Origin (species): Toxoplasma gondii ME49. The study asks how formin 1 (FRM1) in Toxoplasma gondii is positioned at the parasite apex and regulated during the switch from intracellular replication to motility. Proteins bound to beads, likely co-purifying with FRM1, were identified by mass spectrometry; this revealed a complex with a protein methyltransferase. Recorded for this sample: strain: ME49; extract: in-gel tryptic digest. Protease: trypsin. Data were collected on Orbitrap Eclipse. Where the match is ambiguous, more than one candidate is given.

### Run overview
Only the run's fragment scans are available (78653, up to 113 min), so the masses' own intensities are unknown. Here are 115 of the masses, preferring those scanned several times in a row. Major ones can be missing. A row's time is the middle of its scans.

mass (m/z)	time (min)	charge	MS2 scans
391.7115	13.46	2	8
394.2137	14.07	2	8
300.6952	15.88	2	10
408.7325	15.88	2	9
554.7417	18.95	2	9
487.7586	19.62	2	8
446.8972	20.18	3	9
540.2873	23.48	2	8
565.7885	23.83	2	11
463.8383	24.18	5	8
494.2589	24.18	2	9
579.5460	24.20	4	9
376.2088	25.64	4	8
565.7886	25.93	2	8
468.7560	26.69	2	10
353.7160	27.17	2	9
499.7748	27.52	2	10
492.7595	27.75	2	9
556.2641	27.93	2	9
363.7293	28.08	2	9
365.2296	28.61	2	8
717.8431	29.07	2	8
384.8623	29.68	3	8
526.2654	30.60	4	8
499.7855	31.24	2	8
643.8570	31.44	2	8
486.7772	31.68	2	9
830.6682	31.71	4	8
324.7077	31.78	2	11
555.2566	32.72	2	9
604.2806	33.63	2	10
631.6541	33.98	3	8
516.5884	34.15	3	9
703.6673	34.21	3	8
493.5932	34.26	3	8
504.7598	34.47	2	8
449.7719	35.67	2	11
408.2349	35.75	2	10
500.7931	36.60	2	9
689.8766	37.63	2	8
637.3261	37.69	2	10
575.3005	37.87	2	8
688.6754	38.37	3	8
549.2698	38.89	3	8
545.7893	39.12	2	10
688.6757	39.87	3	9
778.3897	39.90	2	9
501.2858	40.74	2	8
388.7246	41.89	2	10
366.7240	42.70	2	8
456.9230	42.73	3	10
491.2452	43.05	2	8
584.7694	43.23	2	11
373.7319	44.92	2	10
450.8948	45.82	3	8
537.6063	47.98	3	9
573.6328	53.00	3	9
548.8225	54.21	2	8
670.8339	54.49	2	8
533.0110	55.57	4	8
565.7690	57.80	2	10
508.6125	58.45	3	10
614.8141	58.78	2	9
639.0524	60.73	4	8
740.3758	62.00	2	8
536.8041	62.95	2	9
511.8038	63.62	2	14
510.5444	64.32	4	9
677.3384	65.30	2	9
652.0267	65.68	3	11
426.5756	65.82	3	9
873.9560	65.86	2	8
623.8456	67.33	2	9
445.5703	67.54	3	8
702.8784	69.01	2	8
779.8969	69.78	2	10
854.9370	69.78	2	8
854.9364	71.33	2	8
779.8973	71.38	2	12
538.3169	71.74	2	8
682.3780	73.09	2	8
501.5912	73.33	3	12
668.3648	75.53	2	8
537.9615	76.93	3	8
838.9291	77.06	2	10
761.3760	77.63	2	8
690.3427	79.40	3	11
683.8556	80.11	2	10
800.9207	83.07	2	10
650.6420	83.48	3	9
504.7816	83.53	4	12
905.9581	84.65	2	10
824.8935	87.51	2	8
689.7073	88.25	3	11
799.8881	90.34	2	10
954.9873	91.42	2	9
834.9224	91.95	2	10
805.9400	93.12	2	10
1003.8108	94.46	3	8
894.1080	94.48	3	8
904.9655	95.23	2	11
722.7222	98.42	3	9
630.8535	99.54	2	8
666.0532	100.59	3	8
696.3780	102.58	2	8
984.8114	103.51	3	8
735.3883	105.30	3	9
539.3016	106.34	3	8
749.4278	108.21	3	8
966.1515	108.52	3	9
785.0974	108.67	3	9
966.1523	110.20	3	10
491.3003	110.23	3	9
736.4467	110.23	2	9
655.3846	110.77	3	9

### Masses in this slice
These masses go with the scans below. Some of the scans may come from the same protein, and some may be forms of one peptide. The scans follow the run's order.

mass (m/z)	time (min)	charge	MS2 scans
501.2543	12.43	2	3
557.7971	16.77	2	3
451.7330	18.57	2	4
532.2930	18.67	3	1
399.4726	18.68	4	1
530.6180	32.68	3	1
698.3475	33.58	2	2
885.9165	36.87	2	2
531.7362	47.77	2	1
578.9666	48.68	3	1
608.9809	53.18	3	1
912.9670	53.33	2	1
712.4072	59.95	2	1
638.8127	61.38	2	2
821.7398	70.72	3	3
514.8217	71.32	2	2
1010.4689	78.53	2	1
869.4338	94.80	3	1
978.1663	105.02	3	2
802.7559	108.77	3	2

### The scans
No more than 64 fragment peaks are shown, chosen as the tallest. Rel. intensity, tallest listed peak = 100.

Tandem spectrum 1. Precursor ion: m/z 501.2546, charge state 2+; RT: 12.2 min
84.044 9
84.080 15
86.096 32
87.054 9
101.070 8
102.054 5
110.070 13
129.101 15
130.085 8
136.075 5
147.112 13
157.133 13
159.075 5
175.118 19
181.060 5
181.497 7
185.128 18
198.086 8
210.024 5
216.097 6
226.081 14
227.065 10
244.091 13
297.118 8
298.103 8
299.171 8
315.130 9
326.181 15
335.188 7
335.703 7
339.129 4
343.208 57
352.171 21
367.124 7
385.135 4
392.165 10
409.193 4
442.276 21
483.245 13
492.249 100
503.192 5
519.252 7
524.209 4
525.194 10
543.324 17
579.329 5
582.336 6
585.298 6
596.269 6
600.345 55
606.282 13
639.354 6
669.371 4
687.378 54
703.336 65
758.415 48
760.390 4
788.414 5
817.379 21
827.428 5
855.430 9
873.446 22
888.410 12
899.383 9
Labelled peaks: imm. Q-NH3 = 84.044 | a1 = 101.070 | internal AS = 159.075 | y1 = 175.118 | a2 = 216.097 | b2-H2O = 226.081 | b2-NH3 = 227.065 | b2 = 244.091 | b3-H2O = 297.118 | b3-NH3 = 298.103 | b3 = 315.130 | y3-NH3 = 326.181 | y7-H2O^2 = 335.188 | y3 = 343.208 | b4-NH3 = 385.135 | y4 = 442.276 | prec-H2O^2 = 492.249 | y5 = 543.324 | y6-H2O = 582.336 | y6 = 600.345 | y7-H2O = 669.371 | y7 = 687.378 | y8 = 758.415 | y9-H2O = 855.430 | y9 = 873.446
Call: QDASGTVPAR
Certainty: secure
From: Uncharacterized protein (TGME49_313270, S8G2W7)

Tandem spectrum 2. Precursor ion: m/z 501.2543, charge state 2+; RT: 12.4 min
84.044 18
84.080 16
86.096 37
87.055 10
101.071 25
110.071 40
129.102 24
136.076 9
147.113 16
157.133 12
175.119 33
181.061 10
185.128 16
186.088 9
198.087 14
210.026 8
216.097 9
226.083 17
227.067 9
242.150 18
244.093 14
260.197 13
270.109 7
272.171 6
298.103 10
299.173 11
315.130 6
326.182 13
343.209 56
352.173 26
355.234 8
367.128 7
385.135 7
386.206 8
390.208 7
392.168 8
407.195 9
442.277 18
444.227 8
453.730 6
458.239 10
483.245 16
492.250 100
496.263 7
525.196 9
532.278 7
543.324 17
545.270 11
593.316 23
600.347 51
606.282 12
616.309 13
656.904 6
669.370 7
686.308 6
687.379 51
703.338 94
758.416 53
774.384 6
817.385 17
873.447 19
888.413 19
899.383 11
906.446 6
Same precursor as scan 1 and at about the same time. Shared peaks include that scan's y1, y3, y4, y5, y6, y7, y8 and y9.
Labelled peaks: imm. Q-NH3 = 84.044 | a1 = 101.071 | y1 = 175.119 | a2 = 216.097 | b2-H2O = 226.083 | b2-NH3 = 227.067 | b2 = 244.093 | b3-NH3 = 298.103 | b3 = 315.130 | y3-NH3 = 326.182 | y3 = 343.209 | b4-NH3 = 385.135 | y4 = 442.277 | prec-H2O^2 = 492.250 | y5 = 543.324 | y6 = 600.347 | y7-H2O = 669.370 | y7 = 687.379 | y8 = 758.416 | y9 = 873.447
Call: QDASGTVPAR
Certainty: secure
From: Uncharacterized protein (TGME49_313270, S8G2W7)
Further peaks fit a co-eluting peptide: LGQSASPADR [z=2] - b3 = 299.173 | b4 = 386.206 | y4 = 458.239 | y5 = 545.270 | y6 = 616.309 | y7 = 703.338 | y9 = 888.413

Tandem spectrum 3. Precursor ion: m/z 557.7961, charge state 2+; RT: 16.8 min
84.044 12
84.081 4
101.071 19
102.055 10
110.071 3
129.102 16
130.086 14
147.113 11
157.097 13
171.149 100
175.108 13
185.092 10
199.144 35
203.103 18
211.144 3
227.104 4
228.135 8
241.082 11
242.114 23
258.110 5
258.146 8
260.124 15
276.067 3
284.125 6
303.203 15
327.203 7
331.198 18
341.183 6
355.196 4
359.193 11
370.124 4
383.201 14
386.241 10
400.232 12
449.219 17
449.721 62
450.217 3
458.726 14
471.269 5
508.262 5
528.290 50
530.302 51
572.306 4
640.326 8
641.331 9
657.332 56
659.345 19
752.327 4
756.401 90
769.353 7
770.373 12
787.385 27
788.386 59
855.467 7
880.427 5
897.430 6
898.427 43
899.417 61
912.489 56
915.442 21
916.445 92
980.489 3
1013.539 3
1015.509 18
Labelled peaks: imm. E-H2O = 84.044 | imm. Q = 101.071 | imm. E = 102.055 | a2 = 175.108 | b2-H2O = 185.092 | b2 = 203.103 | b3-H2O = 242.114 | internal EGA = 258.110 | internal TGV = 258.146 | b3 = 260.124 | a4 = 331.198 | b4-H2O = 341.183 | b4 = 359.193 | y3-NH3 = 383.201 | y3 = 400.232 | y4 = 471.269 | y5 = 528.290 | y6 = 657.332 | y7 = 756.401 | y8 = 855.467 | y9 = 912.489 | y10 = 1013.539
Call: TTGVVEGAPQR
Certainty: secure
From: Uncharacterized protein (TGME49_313270, S8G2W7)
Further peaks fit a co-eluting peptide: VVQEEPEGVK [z=2] - y1 = 147.113 | b2 = 199.144 | y3 = 303.203 | b3 = 327.203 | y7 = 787.385 | y8 = 915.442

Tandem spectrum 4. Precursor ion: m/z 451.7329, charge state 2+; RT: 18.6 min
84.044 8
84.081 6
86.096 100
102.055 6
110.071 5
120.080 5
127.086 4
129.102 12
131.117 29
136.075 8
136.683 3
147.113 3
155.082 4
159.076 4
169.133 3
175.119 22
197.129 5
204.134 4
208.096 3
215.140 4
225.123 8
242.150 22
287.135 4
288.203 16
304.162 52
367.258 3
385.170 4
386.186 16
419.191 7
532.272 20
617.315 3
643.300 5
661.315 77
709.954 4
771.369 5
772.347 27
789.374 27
Labelled peaks: imm. E-H2O = 84.044 | imm. L/I = 86.096 | imm. E = 102.055 | y1 = 175.119 | b2-NH3 = 225.123 | b2 = 242.150 | y2-NH3 = 287.135 | y2 = 304.162 | y6-H2O^2 = 386.186 | y3 = 419.191 | y4 = 532.272 | y5-H2O = 643.300 | y5 = 661.315 | y6-H2O = 771.369 | y6-NH3 = 772.347 | y6 = 789.374
Call: LQELDER
Certainty: secure
From: Uncharacterized protein (TGME49_313270, S8G2W7)

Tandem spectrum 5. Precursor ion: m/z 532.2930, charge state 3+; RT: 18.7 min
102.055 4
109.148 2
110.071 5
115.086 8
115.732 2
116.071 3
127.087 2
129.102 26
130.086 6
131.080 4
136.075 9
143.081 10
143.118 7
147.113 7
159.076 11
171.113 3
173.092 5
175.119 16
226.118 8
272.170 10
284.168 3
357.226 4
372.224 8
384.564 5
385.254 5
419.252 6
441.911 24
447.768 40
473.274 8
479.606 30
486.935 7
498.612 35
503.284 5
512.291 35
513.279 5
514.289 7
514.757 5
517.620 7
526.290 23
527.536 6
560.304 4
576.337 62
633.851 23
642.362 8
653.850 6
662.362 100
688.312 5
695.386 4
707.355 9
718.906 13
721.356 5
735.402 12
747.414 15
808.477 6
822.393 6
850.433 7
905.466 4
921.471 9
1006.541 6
Labelled peaks: imm. E = 102.055 | internal AA-CO = 115.086 | a2 = 131.080 | internal AA = 143.081 | internal GL-CO = 143.118 | b2 = 159.076 | internal GL = 171.113 | y1 = 175.119 | internal PGA = 226.118 | y3 = 385.254 | y8^2 = 419.252 | y13^3 = 441.911 | y9^2 = 447.768 | y14^3 = 479.606 | y15^3 = 498.612 | y10-H2O^2 = 503.284 | y10^2 = 512.291 | prec-H2O^3 = 526.290 | y11^2 = 576.337 | y12^2 = 633.851 | y13-NH3^2 = 653.850 | y13^2 = 662.362 | y14^2 = 718.906 | y15^2 = 747.414 | y10-NH3 = 1006.541
Call: TGLGDKEGPGAARPIR
Certainty: secure
From: Uncharacterized protein (TGME49_313270, S8G2W7)

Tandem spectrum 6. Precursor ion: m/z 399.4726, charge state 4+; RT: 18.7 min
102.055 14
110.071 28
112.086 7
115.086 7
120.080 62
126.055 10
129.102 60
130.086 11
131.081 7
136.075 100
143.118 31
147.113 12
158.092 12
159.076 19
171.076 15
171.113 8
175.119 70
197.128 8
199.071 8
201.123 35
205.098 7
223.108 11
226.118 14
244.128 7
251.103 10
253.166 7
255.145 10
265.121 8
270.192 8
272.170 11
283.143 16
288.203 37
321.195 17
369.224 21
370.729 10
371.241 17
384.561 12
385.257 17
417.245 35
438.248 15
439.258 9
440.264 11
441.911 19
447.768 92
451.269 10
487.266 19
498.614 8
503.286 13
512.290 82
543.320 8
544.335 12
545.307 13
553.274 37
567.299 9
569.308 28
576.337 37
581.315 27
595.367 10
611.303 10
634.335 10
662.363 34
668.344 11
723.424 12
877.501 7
Same neutral mass as scan 5, at another charge and at about the same time. Shared peaks include that scan's y1, y3, y9^2, y10^2, y11^2, y13^2, y13^3 and y15^3.
Labelled peaks: imm. E = 102.055 | imm. R-NH3 = 112.086 | a2 = 131.081 | y1-NH3 = 158.092 | b2 = 159.076 | y1 = 175.119 | internal PGA = 226.118 | y2-H2O = 270.192 | internal GPGA = 283.143 | y2 = 288.203 | y7^2 = 370.729 | y11^3 = 384.561 | y3 = 385.257 | y9-NH3^2 = 439.258 | y13^3 = 441.911 | y9^2 = 447.768 | y15^3 = 498.614 | y10-H2O^2 = 503.286 | y10^2 = 512.290 | y11^2 = 576.337 | y5-NH3 = 595.367 | y13^2 = 662.363 | y7-NH3 = 723.424 | y9-NH3 = 877.501
Call: TGLGDKEGPGAARPIR
Certainty: secure
From: Uncharacterized protein (TGME49_313270, S8G2W7)

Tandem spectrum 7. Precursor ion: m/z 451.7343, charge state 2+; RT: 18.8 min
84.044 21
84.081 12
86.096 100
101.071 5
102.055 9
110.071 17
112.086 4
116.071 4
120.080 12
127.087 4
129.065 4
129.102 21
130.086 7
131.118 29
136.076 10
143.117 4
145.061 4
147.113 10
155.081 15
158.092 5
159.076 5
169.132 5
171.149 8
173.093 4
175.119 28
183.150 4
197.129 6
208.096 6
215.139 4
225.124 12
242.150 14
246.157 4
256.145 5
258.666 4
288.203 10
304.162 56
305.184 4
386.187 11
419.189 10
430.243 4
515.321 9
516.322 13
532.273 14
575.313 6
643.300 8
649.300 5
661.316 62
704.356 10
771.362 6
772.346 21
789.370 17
The same precursor as scan 4 and at about the same time. The peaks in common include that scan's b2, y1, y2, y3, y4, y5 and y6.
Labelled peaks: imm. E-H2O = 84.044 | imm. L/I = 86.096 | imm. Q = 101.071 | imm. E = 102.055 | imm. R-NH3 = 112.086 | y1-NH3 = 158.092 | y1 = 175.119 | b2-NH3 = 225.124 | b2 = 242.150 | y2 = 304.162 | y6-H2O^2 = 386.187 | y3 = 419.189 | y4 = 532.273 | y5-H2O = 643.300 | y5 = 661.316 | y6-H2O = 771.362 | y6-NH3 = 772.346 | y6 = 789.370
Call: LQELDER
Certainty: secure
From: Uncharacterized protein (TGME49_313270, S8G2W7)

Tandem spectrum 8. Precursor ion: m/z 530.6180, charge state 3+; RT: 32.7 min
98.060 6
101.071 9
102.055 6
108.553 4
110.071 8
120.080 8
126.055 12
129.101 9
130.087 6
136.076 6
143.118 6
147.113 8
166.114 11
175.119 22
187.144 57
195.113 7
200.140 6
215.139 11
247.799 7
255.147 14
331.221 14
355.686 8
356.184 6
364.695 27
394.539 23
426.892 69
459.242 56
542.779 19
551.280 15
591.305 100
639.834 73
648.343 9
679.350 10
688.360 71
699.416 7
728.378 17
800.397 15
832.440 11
Labelled peaks: imm. Q = 101.071 | y2^2 = 166.114 | y1 = 175.119 | a2 = 187.144 | internal PP = 195.113 | b2 = 215.139 | y2 = 331.221 | y6-H2O^2 = 355.686 | y6-NH3^2 = 356.184 | y6^2 = 364.695 | y12^3 = 426.892 | y13^3 = 459.242 | y10^2 = 542.779 | internal PPGAID = 551.280 | y11^2 = 591.305 | y12^2 = 639.834 | y13-H2O^2 = 679.350 | y13^2 = 688.360 | y6 = 728.378
Call: TLPPPGAIDQGPDRR
Certainty: secure
From: Uncharacterized protein (TGME49_313270, S8G2W7)

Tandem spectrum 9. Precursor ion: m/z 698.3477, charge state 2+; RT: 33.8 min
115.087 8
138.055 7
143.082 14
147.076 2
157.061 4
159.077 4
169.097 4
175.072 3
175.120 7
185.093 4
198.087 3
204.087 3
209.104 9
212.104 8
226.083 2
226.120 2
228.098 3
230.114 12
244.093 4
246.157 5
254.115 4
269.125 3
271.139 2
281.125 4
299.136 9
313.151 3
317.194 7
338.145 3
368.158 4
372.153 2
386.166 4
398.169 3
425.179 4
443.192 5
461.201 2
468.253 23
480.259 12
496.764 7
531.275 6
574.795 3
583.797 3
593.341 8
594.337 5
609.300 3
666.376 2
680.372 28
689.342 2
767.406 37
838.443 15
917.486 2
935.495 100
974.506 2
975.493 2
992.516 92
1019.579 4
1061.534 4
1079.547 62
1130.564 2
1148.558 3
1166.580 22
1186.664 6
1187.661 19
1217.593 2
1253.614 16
Labelled peaks: a2 = 115.087 | b2 = 143.082 | internal SS-CO = 147.076 | internal SS-H2O = 157.061 | internal AS = 159.077 | internal PA = 169.097 | internal SS = 175.072 | y1 = 175.120 | b3-H2O = 212.104 | internal GPA = 226.120 | b3 = 230.114 | y2 = 246.157 | b4-H2O = 299.136 | internal SGPA = 313.151 | y3 = 317.194 | b5-H2O = 386.166 | b6-H2O = 443.192 | b6 = 461.201 | y9^2 = 468.253 | y4 = 480.259 | y10^2 = 496.764 | y11-H2O^2 = 531.275 | y12-H2O^2 = 574.795 | y12^2 = 583.797 | y5 = 593.341 | y6 = 680.372 | prec-H2O^2 = 689.342 | y7 = 767.406 | y8 = 838.443 | y9-H2O = 917.486 | y9 = 935.495 | y10-H2O = 974.506 | y10-NH3 = 975.493 | y10 = 992.516 | y11-H2O = 1061.534 | y11 = 1079.547 | y12-H2O = 1148.558 | y12 = 1166.580 | y13 = 1253.614
Call: AASSSGPASSLYAAR
Certainty: secure
From: Uncharacterized protein (TGME49_313270, S8G2W7)

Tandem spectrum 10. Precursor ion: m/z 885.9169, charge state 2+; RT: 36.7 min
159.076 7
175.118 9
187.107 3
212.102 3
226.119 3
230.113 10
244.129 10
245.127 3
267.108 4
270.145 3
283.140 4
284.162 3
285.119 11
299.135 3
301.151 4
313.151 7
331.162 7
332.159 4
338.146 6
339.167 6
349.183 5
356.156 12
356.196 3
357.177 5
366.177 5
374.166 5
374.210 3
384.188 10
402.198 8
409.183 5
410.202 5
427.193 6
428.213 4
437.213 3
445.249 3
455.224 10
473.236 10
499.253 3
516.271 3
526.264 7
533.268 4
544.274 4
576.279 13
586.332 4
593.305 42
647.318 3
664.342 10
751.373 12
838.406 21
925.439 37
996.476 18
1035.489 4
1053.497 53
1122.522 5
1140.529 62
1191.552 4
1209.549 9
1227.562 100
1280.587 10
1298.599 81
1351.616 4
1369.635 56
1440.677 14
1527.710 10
Labelled peaks: internal SA = 159.076 | y1 = 175.118 | internal VS = 187.107 | internal SAA-H2O = 212.102 | b3-H2O = 226.119 | internal SAA = 230.113 | b3 = 244.129 | y2-NH3 = 245.127 | internal SAAA = 301.151 | b4-H2O = 313.151 | b4 = 331.162 | y3-NH3 = 332.159 | y3 = 349.183 | b5-H2O = 384.188 | b5 = 402.198 | b6-H2O = 455.224 | b6 = 473.236 | b7-H2O = 526.264 | b7 = 544.274 | y5-NH3 = 576.279 | y5 = 593.305 | y6-NH3 = 647.318 | y6 = 664.342 | y7 = 751.373 | y8 = 838.406 | y9 = 925.439 | y10 = 996.476 | y11-H2O = 1035.489 | y11 = 1053.497 | y12-H2O = 1122.522 | y12 = 1140.529 | y13-H2O = 1209.549 | y13 = 1227.562 | y14-H2O = 1280.587 | y14 = 1298.599 | y15-H2O = 1351.616 | y15 = 1369.635 | y16 = 1440.677 | y17 = 1527.710
Call: SGVSAAASSGASSSAPFSSR
Certainty: secure
From: Uncharacterized protein (TGME49_313270, S8G2W7)

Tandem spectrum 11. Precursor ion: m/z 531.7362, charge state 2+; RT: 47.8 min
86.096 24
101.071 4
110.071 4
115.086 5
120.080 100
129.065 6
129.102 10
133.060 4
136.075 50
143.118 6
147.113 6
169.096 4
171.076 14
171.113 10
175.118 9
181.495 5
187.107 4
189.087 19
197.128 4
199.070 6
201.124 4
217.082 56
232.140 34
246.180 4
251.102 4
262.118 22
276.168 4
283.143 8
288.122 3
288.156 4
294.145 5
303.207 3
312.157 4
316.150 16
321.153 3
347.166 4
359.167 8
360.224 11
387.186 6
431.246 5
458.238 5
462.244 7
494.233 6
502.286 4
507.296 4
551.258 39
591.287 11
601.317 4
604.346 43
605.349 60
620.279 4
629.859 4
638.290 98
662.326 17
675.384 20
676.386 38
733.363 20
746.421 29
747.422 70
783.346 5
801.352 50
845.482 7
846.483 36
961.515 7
Labelled peaks: imm. F = 120.080 | imm. Y = 136.075 | y1 = 175.118 | y2 = 232.140 | b3 = 262.118 | y3 = 347.166 | y4 = 494.233 | y5 = 551.258 | y6-H2O = 620.279 | y6 = 638.290 | y7-H2O = 783.346 | y7 = 801.352
Call: GGFYSGFDGR
Certainty: secure
From: Uncharacterized protein (TGME49_313270, S8G2W7)

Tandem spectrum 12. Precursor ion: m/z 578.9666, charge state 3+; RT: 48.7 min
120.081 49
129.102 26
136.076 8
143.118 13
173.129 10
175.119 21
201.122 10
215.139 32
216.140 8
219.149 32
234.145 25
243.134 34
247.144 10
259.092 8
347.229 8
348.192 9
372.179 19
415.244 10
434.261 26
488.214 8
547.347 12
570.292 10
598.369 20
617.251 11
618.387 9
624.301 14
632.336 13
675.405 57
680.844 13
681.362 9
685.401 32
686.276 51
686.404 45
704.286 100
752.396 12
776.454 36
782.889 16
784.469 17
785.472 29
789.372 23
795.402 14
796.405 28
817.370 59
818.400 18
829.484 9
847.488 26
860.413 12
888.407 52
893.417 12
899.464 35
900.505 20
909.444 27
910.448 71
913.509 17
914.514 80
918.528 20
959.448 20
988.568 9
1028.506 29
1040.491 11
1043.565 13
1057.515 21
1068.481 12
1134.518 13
Labelled peaks: y1-H2O = 129.102 | y2 = 234.145 | y3 = 347.229 | y9-H2O^2 = 415.244 | y4 = 434.261 | b4 = 488.214 | y5 = 547.347 | b5 = 617.251 | y6 = 618.387 | y7 = 675.405 | b6-H2O = 686.276 | b6 = 704.286 | y8 = 776.454 | a7 = 789.372 | b7 = 817.370 | y9-H2O = 829.484 | y9 = 847.488 | a8 = 860.413 | b8 = 888.407 | y10 = 918.528 | b9 = 959.448
Call: SREDESIAATGAISLSK
Certainty: secure
From: Uncharacterized protein (TGME49_313270, S8G2W7)

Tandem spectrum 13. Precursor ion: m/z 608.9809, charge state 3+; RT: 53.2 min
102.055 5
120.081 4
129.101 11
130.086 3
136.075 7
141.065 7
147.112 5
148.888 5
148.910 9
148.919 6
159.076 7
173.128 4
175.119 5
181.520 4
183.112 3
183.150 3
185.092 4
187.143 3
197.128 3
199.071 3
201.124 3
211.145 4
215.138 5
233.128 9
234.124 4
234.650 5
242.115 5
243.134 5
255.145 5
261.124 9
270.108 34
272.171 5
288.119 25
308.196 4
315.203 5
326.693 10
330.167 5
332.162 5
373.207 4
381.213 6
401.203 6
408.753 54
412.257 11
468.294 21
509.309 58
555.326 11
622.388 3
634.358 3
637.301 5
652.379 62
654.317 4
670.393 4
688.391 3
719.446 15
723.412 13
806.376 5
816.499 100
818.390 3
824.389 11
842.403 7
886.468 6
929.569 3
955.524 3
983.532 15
Labelled peaks: imm. Y = 136.075 | y1 = 175.119 | y4^2 = 234.650 | b3 = 242.115 | y2-NH3 = 255.145 | y2 = 272.171 | y6^2 = 326.693 | internal PYA = 332.162 | internal PSPV = 381.213 | y4 = 468.294 | y5 = 555.326 | b8-NH3 = 637.301 | y6 = 652.379 | b8 = 654.317 | y7 = 723.412 | b10-H2O = 824.389 | b10 = 842.403 | y8 = 886.468 | y9 = 983.532
Call: GPSAGANVSTPYAPSPVPR
Certainty: secure
From: Uncharacterized protein (TGME49_313270, S8G2W7)
Further peaks fit a co-eluting peptide: ASELPPIPPPAK [z=2] - y1 = 147.112 | b2 = 159.076 | b3 = 288.119 | y3 = 315.203 | b4 = 401.203 | y4 = 412.257 | y5 = 509.309 | y7 = 719.446 | y8 = 816.499

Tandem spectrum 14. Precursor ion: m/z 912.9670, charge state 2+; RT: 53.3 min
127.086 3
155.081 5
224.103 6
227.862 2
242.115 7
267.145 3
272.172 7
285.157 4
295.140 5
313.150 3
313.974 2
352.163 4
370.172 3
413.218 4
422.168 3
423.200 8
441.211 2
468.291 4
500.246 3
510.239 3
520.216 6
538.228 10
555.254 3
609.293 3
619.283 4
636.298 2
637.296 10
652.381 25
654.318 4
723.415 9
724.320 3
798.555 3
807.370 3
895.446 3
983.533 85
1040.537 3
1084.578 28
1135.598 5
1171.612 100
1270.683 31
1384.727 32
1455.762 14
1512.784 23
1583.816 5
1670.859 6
Same neutral mass as scan 13, at another charge and at about the same time. Recurring here: that scan's b3, b8, y2, y4, y6, y7 and y9.
Labelled peaks: a2 = 127.086 | b2 = 155.081 | b3-H2O = 224.103 | b3 = 242.115 | y2 = 272.172 | a4 = 285.157 | b4-H2O = 295.140 | b4 = 313.150 | b5-H2O = 352.163 | b5 = 370.172 | a6 = 413.218 | b6-H2O = 423.200 | b6 = 441.211 | y4 = 468.291 | b7-NH3 = 538.228 | b7 = 555.254 | b8-NH3 = 637.296 | y6 = 652.381 | b8 = 654.318 | y7 = 723.415 | b9-NH3 = 724.320 | y9 = 983.533 | y10 = 1084.578 | y11 = 1171.612 | y12 = 1270.683 | y13 = 1384.727 | y14 = 1455.762 | y15 = 1512.784 | y16 = 1583.816 | y17 = 1670.859
Call: GPSAGANVSTPYAPSPVPR
Certainty: secure
From: Uncharacterized protein (TGME49_313270, S8G2W7)

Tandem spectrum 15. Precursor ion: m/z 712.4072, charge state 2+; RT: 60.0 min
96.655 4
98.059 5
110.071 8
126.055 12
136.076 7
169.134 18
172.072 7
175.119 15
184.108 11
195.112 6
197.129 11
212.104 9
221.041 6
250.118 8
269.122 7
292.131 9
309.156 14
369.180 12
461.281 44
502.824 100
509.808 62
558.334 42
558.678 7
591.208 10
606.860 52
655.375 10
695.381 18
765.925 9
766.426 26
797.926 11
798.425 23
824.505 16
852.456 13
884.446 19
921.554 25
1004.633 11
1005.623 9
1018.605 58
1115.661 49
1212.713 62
Labelled peaks: y1 = 175.119 | a2 = 184.108 | internal PP = 195.112 | b2 = 212.104 | b3-NH3 = 292.131 | b3 = 309.156 | y9^2 = 461.281 | y10^2 = 509.808 | y11^2 = 558.334 | y12^2 = 606.860 | y8 = 824.505 | y9 = 921.554 | y10 = 1018.605 | y11 = 1115.661 | y12 = 1212.713
Call: NPPPPPPLSAPAIR
Certainty: secure
From: Uncharacterized protein (TGME49_313270, S8G2W7)

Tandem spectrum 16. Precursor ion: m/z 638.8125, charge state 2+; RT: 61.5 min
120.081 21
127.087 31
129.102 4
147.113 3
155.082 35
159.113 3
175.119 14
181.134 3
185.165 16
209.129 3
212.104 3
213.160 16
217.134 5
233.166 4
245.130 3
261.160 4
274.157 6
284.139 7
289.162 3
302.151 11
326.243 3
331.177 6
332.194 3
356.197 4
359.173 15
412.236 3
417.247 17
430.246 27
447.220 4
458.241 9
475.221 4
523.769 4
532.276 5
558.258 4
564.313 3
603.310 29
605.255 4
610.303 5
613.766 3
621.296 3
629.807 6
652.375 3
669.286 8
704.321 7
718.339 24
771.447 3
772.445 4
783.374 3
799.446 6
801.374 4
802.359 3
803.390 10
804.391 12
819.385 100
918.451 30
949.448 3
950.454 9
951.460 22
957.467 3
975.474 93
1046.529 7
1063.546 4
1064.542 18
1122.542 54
Labelled peaks: imm. F = 120.081 | a2 = 127.087 | b2 = 155.082 | y1 = 175.119 | internal PF-CO = 217.134 | internal PF = 245.130 | a3 = 274.157 | b3-H2O = 284.139 | b3 = 302.151 | a4 = 331.177 | b4 = 359.173 | y3 = 417.247 | a5 = 430.246 | b5 = 458.241 | y4 = 532.276 | y5 = 603.310 | y11^2 = 610.303 | prec-H2O^2 = 629.807 | y6 = 718.339 | y7-H2O = 801.374 | y7-NH3 = 802.359 | y7 = 819.385 | y8 = 918.451 | y9-H2O = 957.467 | y9 = 975.474 | y10 = 1122.542
Call: GPFGVTDADLER
Certainty: secure
From: Uncharacterized protein (TGME49_313270, S8G2W7)
Further peaks fit a co-eluting peptide: LVIFVEQDGQK [z=2] - y1 = 147.113 | b2 = 213.160 | b3 = 326.243 | y3 = 332.194 | y4 = 447.220 | y6 = 704.321 | y7 = 803.390 | y8 = 950.454 | y9 = 1063.546

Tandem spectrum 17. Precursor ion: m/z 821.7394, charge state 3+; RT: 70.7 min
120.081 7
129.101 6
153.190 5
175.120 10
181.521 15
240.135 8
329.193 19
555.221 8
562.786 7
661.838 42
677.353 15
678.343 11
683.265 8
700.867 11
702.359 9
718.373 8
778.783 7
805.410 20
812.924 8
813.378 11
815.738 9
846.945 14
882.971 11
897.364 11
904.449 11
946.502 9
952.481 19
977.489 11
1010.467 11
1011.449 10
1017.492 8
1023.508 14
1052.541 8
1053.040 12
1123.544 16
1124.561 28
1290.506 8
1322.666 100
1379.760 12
Labelled peaks: imm. F = 120.081 | y1 = 175.120 | y3 = 329.193 | y11^2 = 562.786 | y13^2 = 661.838 | y7 = 677.353 | b8-NH3 = 683.265 | y14^2 = 718.373 | y8 = 805.410 | prec-H2O^3 = 815.738 | y17^2 = 846.945 | b11-H2O = 897.364 | y20^2 = 946.502 | y9 = 952.481 | b12-H2O = 1010.467 | b12-NH3 = 1011.449 | y10 = 1023.508 | y22^2 = 1052.541 | y22^2+i = 1053.040 | b13-H2O = 1123.544 | y11 = 1124.561 | y13 = 1322.666
Call: QSSGPDGAAGSLLPTTAFQGGPHPGR
Certainty: probable
From: Uncharacterized protein (TGME49_313270, S8G2W7)

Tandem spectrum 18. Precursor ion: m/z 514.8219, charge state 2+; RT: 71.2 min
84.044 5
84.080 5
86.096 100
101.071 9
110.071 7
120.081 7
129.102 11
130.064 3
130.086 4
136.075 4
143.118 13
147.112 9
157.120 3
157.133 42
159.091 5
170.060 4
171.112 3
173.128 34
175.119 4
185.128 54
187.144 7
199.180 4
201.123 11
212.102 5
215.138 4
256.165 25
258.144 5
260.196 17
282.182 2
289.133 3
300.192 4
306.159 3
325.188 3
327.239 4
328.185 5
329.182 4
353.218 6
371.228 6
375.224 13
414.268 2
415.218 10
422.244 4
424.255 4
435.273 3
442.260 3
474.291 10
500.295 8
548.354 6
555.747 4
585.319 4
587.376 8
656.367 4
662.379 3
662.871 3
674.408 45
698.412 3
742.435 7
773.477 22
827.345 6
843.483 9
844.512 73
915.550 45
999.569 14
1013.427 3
Labelled peaks: imm. K-NH3 = 84.080 | imm. L/I = 86.096 | y1-H2O = 129.102 | y1-NH3 = 130.086 | internal AV-CO = 143.118 | y1 = 147.112 | a2 = 157.133 | internal AV = 171.112 | internal SL-CO = 173.128 | b2 = 185.128 | internal SL = 201.123 | b3 = 256.165 | internal AVS = 258.144 | y2 = 260.196 | internal VSL-H2O = 282.182 | internal VSL = 300.192 | internal LVD = 328.185 | internal AAVS = 329.182 | internal AVSL = 371.228 | y3 = 375.224 | a5 = 414.268 | internal SLVD = 415.218 | b5-H2O = 424.255 | b5 = 442.260 | y4 = 474.291 | y5 = 587.376 | y6 = 674.408 | y7 = 773.477 | y8 = 844.512 | y9 = 915.550
Call: IAAVSLVDLK
Certainty: secure
From: Uncharacterized protein (TGME49_313270, S8G2W7)

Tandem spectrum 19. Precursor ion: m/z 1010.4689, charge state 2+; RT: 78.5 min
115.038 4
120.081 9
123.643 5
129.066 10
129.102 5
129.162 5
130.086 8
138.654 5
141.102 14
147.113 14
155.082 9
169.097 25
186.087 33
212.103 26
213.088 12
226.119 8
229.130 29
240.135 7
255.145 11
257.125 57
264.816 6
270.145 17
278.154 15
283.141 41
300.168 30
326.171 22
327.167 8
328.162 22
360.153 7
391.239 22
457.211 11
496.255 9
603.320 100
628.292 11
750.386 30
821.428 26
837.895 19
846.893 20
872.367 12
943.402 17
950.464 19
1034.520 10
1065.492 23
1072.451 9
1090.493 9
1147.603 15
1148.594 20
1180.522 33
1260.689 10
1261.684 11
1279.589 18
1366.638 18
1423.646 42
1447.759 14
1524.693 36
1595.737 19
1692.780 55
Labelled peaks: imm. F = 120.081 | b2 = 129.066 | y1-H2O = 129.102 | y1-NH3 = 130.086 | internal AP-CO = 141.102 | y1 = 147.113 | internal AP = 169.097 | b3 = 186.087 | internal PD = 213.088 | a4 = 229.130 | internal AAP = 240.135 | b4 = 257.125 | internal PAT = 270.145 | y2 = 278.154 | a5 = 300.168 | internal PDL = 326.171 | internal PATG = 327.167 | b5 = 328.162 | internal FPD = 360.153 | y3 = 391.239 | internal PDLM = 457.211 | b7 = 496.255 | y5 = 603.320 | y6 = 750.386 | y7 = 821.428 | y16-H2O^2 = 837.895 | y16^2 = 846.893 | y8 = 950.464 | y9 = 1065.492 | y10 = 1180.522 | y11 = 1279.589 | y13 = 1423.646 | y14 = 1524.693 | y15 = 1595.737 | y16 = 1692.780
Call: AGGAAPATGSVDDEAFPDLMK
Certainty: secure
From: Uncharacterized protein (TGME49_313270, S8G2W7)

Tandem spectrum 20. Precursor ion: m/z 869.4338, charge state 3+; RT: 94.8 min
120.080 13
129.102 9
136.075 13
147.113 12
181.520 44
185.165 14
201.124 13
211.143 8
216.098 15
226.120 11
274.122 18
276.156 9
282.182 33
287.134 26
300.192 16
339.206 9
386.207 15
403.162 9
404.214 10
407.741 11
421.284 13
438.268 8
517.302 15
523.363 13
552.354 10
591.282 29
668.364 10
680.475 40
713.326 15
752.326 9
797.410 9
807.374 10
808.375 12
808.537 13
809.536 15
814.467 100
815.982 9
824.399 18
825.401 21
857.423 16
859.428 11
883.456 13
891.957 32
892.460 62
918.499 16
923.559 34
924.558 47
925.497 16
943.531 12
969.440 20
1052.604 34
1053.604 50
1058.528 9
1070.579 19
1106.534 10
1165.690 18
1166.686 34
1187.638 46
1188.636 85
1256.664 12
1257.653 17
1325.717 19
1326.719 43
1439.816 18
Labelled peaks: imm. F = 120.080 | y1-H2O = 129.102 | imm. Y = 136.075 | y1 = 147.113 | b2 = 216.098 | internal PGA = 226.120 | y2 = 276.156 | b3 = 287.134 | internal LPGA = 339.206 | y3-H2O = 386.207 | y3 = 404.214 | y7^2 = 407.741 | y4 = 517.302 | internal PSLLQE = 668.364 | b7-NH3 = 807.374 | y7 = 814.467 | b7 = 824.399 | y18-NH3^2 = 883.456 | y18^2 = 891.957 | y18^2+i = 892.460 | y8-NH3 = 925.497 | y10 = 1070.579 | b11 = 1106.534 | y12 = 1256.664
Call: TNAFYNLPGAGPFGEGAQPSLLQEK
Certainty: probable
From: Uncharacterized protein (TGME49_313270, S8G2W7)

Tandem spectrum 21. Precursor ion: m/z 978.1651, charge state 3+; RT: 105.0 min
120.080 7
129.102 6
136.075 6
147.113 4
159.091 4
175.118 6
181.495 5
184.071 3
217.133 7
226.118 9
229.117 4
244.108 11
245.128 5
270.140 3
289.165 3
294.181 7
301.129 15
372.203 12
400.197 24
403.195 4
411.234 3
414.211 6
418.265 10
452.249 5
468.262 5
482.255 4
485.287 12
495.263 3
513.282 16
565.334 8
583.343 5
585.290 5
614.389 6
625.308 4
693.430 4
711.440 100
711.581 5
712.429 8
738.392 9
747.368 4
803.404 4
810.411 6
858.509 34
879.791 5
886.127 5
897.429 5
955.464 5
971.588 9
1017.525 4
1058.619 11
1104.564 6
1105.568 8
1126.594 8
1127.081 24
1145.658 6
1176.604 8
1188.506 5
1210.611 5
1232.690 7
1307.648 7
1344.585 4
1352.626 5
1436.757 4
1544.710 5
Labelled peaks: imm. F = 120.080 | y1-H2O = 129.102 | y1 = 147.113 | imm. W = 159.091 | internal FP-CO = 217.133 | internal PQ = 226.118 | internal VE = 229.117 | b2 = 244.108 | internal FP = 245.128 | internal PPV = 294.181 | b3 = 301.129 | a4 = 372.203 | b4 = 400.197 | y4 = 418.265 | internal PPVSA = 452.249 | a5 = 485.287 | b5 = 513.282 | internal PPVSAL = 565.334 | internal PATSVE = 585.290 | y6 = 614.389 | y7-H2O = 693.430 | y7 = 711.440 | b7 = 738.392 | y8 = 858.509 | y9 = 971.588 | y10 = 1058.619 | y11 = 1145.658 | b12-NH3 = 1176.604 | y24^2 = 1210.611 | y12 = 1232.690 | y14 = 1436.757
Call: GWGVIPQPATSVESSGM[+15.9949]SSSLFPPVSALK
Certainty: secure
From: Uncharacterized protein (TGME49_313270, S8G2W7)

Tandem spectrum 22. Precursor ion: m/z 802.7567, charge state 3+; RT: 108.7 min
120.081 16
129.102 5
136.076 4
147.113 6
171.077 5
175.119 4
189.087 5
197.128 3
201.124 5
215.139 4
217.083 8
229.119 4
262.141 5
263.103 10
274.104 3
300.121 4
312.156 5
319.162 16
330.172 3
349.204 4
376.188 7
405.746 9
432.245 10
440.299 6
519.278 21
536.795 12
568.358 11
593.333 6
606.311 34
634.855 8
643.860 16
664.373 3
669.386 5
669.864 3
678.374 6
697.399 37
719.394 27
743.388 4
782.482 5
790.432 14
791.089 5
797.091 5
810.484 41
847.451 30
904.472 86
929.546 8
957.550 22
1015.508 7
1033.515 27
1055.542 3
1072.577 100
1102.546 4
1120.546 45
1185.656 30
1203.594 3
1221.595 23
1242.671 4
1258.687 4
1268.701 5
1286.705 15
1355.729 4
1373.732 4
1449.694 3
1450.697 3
Labelled peaks: imm. F = 120.081 | y1-H2O = 129.102 | y1 = 147.113 | internal TS-H2O = 171.077 | internal TS = 189.087 | internal LT-H2O = 197.128 | internal LS = 201.124 | internal LT = 215.139 | internal SE = 217.083 | internal DL = 229.119 | y2 = 262.141 | internal FD = 263.103 | internal SEG = 274.104 | y3 = 319.162 | b6^2 = 349.204 | internal LFD = 376.188 | b7^2 = 405.746 | y4 = 432.245 | b4 = 440.299 | y5 = 519.278 | b9^2 = 536.795 | b5 = 568.358 | b10^2 = 593.333 | y6 = 606.311 | b11-H2O^2 = 634.855 | b11^2 = 643.860 | b12-H2O^2 = 678.374 | b6 = 697.399 | y7 = 719.394 | b13-NH3^2 = 743.388 | y8 = 790.432 | b7 = 810.484 | y9 = 847.451 | y10 = 904.472 | b8 = 957.550 | y11-H2O = 1015.508 | y11 = 1033.515 | b9-NH3 = 1055.542 | b9 = 1072.577 | y12-H2O = 1102.546 | y12 = 1120.546 | b10 = 1185.656 | y13-H2O = 1203.594 | y13 = 1221.595 | b11-H2O = 1268.701 | b11 = 1286.705 | b12-H2O = 1355.729 | b12 = 1373.732 | y15 = 1449.694 | y15+i = 1450.697
Call: RLGLQELFDLTSEGGALSSLGDK
Certainty: secure
From: Uncharacterized protein (TGME49_313270, S8G2W7)

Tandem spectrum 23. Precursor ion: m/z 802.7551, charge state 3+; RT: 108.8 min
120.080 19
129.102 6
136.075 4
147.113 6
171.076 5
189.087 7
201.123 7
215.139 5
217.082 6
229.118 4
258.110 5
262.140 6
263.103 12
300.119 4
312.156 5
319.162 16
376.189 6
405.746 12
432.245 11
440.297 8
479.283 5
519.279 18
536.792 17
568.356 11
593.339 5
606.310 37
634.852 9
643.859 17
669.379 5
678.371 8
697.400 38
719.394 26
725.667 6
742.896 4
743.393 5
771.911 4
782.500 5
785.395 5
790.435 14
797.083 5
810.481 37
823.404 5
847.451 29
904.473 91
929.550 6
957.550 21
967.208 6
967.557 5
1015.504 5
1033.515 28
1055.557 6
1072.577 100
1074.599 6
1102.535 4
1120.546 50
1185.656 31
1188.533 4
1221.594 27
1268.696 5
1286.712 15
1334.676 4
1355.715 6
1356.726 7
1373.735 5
The same precursor as scan 22 and at about the same time. The peaks in common include that scan's y6, y7, y8, y9, y10, y11, y12 and y13.
Labelled peaks: imm. F = 120.080 | y1-H2O = 129.102 | y1 = 147.113 | internal TS-H2O = 171.076 | internal TS = 189.087 | internal LS = 201.123 | internal LT = 215.139 | internal SE = 217.082 | internal DL = 229.118 | internal QE = 258.110 | y2 = 262.140 | internal FD = 263.103 | y3 = 319.162 | internal LFD = 376.189 | b7^2 = 405.746 | y4 = 432.245 | b4 = 440.297 | b8^2 = 479.283 | y5 = 519.279 | b9^2 = 536.792 | b5 = 568.356 | b10^2 = 593.339 | y6 = 606.310 | b11-H2O^2 = 634.852 | b11^2 = 643.859 | b12-H2O^2 = 678.371 | b6 = 697.400 | y7 = 719.394 | b13-H2O^2 = 742.896 | b13-H2O^2+i = 743.393 | y8 = 790.435 | prec-NH3^3 = 797.083 | b7 = 810.481 | y9 = 847.451 | y10 = 904.473 | a8 = 929.550 | b8 = 957.550 | y11-H2O = 1015.504 | y11 = 1033.515 | b9-NH3 = 1055.557 | b9 = 1072.577 | y12-H2O = 1102.535 | y12 = 1120.546 | b10 = 1185.656 | y13 = 1221.594 | b11-H2O = 1268.696 | b11 = 1286.712 | y14 = 1334.676 | b12-NH3 = 1356.726 | b12 = 1373.735
Call: RLGLQELFDLTSEGGALSSLGDK
Certainty: secure
From: Uncharacterized protein (TGME49_313270, S8G2W7)

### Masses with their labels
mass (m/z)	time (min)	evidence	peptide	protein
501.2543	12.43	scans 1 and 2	QDASGTVPAR	Uncharacterized protein (S8G2W7)
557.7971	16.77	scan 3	TTGVVEGAPQR	Uncharacterized protein (S8G2W7)
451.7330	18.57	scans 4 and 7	LQELDER	Uncharacterized protein (S8G2W7)
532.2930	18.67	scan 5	TGLGDKEGPGAARPIR	Uncharacterized protein (S8G2W7)
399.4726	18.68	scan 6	TGLGDKEGPGAARPIR	Uncharacterized protein (S8G2W7)
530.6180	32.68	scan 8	TLPPPGAIDQGPDRR	Uncharacterized protein (S8G2W7)
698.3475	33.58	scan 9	AASSSGPASSLYAAR	Uncharacterized protein (S8G2W7)
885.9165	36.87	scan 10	SGVSAAASSGASSSAPFSSR	Uncharacterized protein (S8G2W7)
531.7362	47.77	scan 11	GGFYSGFDGR	Uncharacterized protein (S8G2W7)
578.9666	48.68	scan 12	SREDESIAATGAISLSK	Uncharacterized protein (S8G2W7)
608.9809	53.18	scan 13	GPSAGANVSTPYAPSPVPR	Uncharacterized protein (S8G2W7)
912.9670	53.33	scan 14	GPSAGANVSTPYAPSPVPR	Uncharacterized protein (S8G2W7)
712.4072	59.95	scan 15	NPPPPPPLSAPAIR	Uncharacterized protein (S8G2W7)
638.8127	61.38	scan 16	GPFGVTDADLER	Uncharacterized protein (S8G2W7)
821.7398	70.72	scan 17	QSSGPDGAAGSLLPTTAFQGGPHPGR	Uncharacterized protein (S8G2W7)
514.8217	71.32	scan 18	IAAVSLVDLK	Uncharacterized protein (S8G2W7)
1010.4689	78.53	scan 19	AGGAAPATGSVDDEAFPDLMK	Uncharacterized protein (S8G2W7)
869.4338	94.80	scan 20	TNAFYNLPGAGPFGEGAQPSLLQEK	Uncharacterized protein (S8G2W7)
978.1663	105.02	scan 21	GWGVIPQPATSVESSGM[+15.9949]SSSLFPPVSALK	Uncharacterized protein (S8G2W7)
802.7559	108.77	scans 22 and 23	RLGLQELFDLTSEGGALSSLGDK	Uncharacterized protein (S8G2W7)

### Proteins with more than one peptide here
- Scans 1, 2, 3, 4, 5, 6, 7, 8, 9, 10, 11, 12, 13, 14, 15, 16, 17, 18, 19, 20, 21, 22 and 23: 18 peptides of Uncharacterized protein (TGME49_313270, S8G2W7). These scans cover residues 32-41, 53-81, 215-241, 276-331, 372-410, 435-444, 512-536, 541-566, 581-618, 649-655 and 749-781 of its 2799 residues.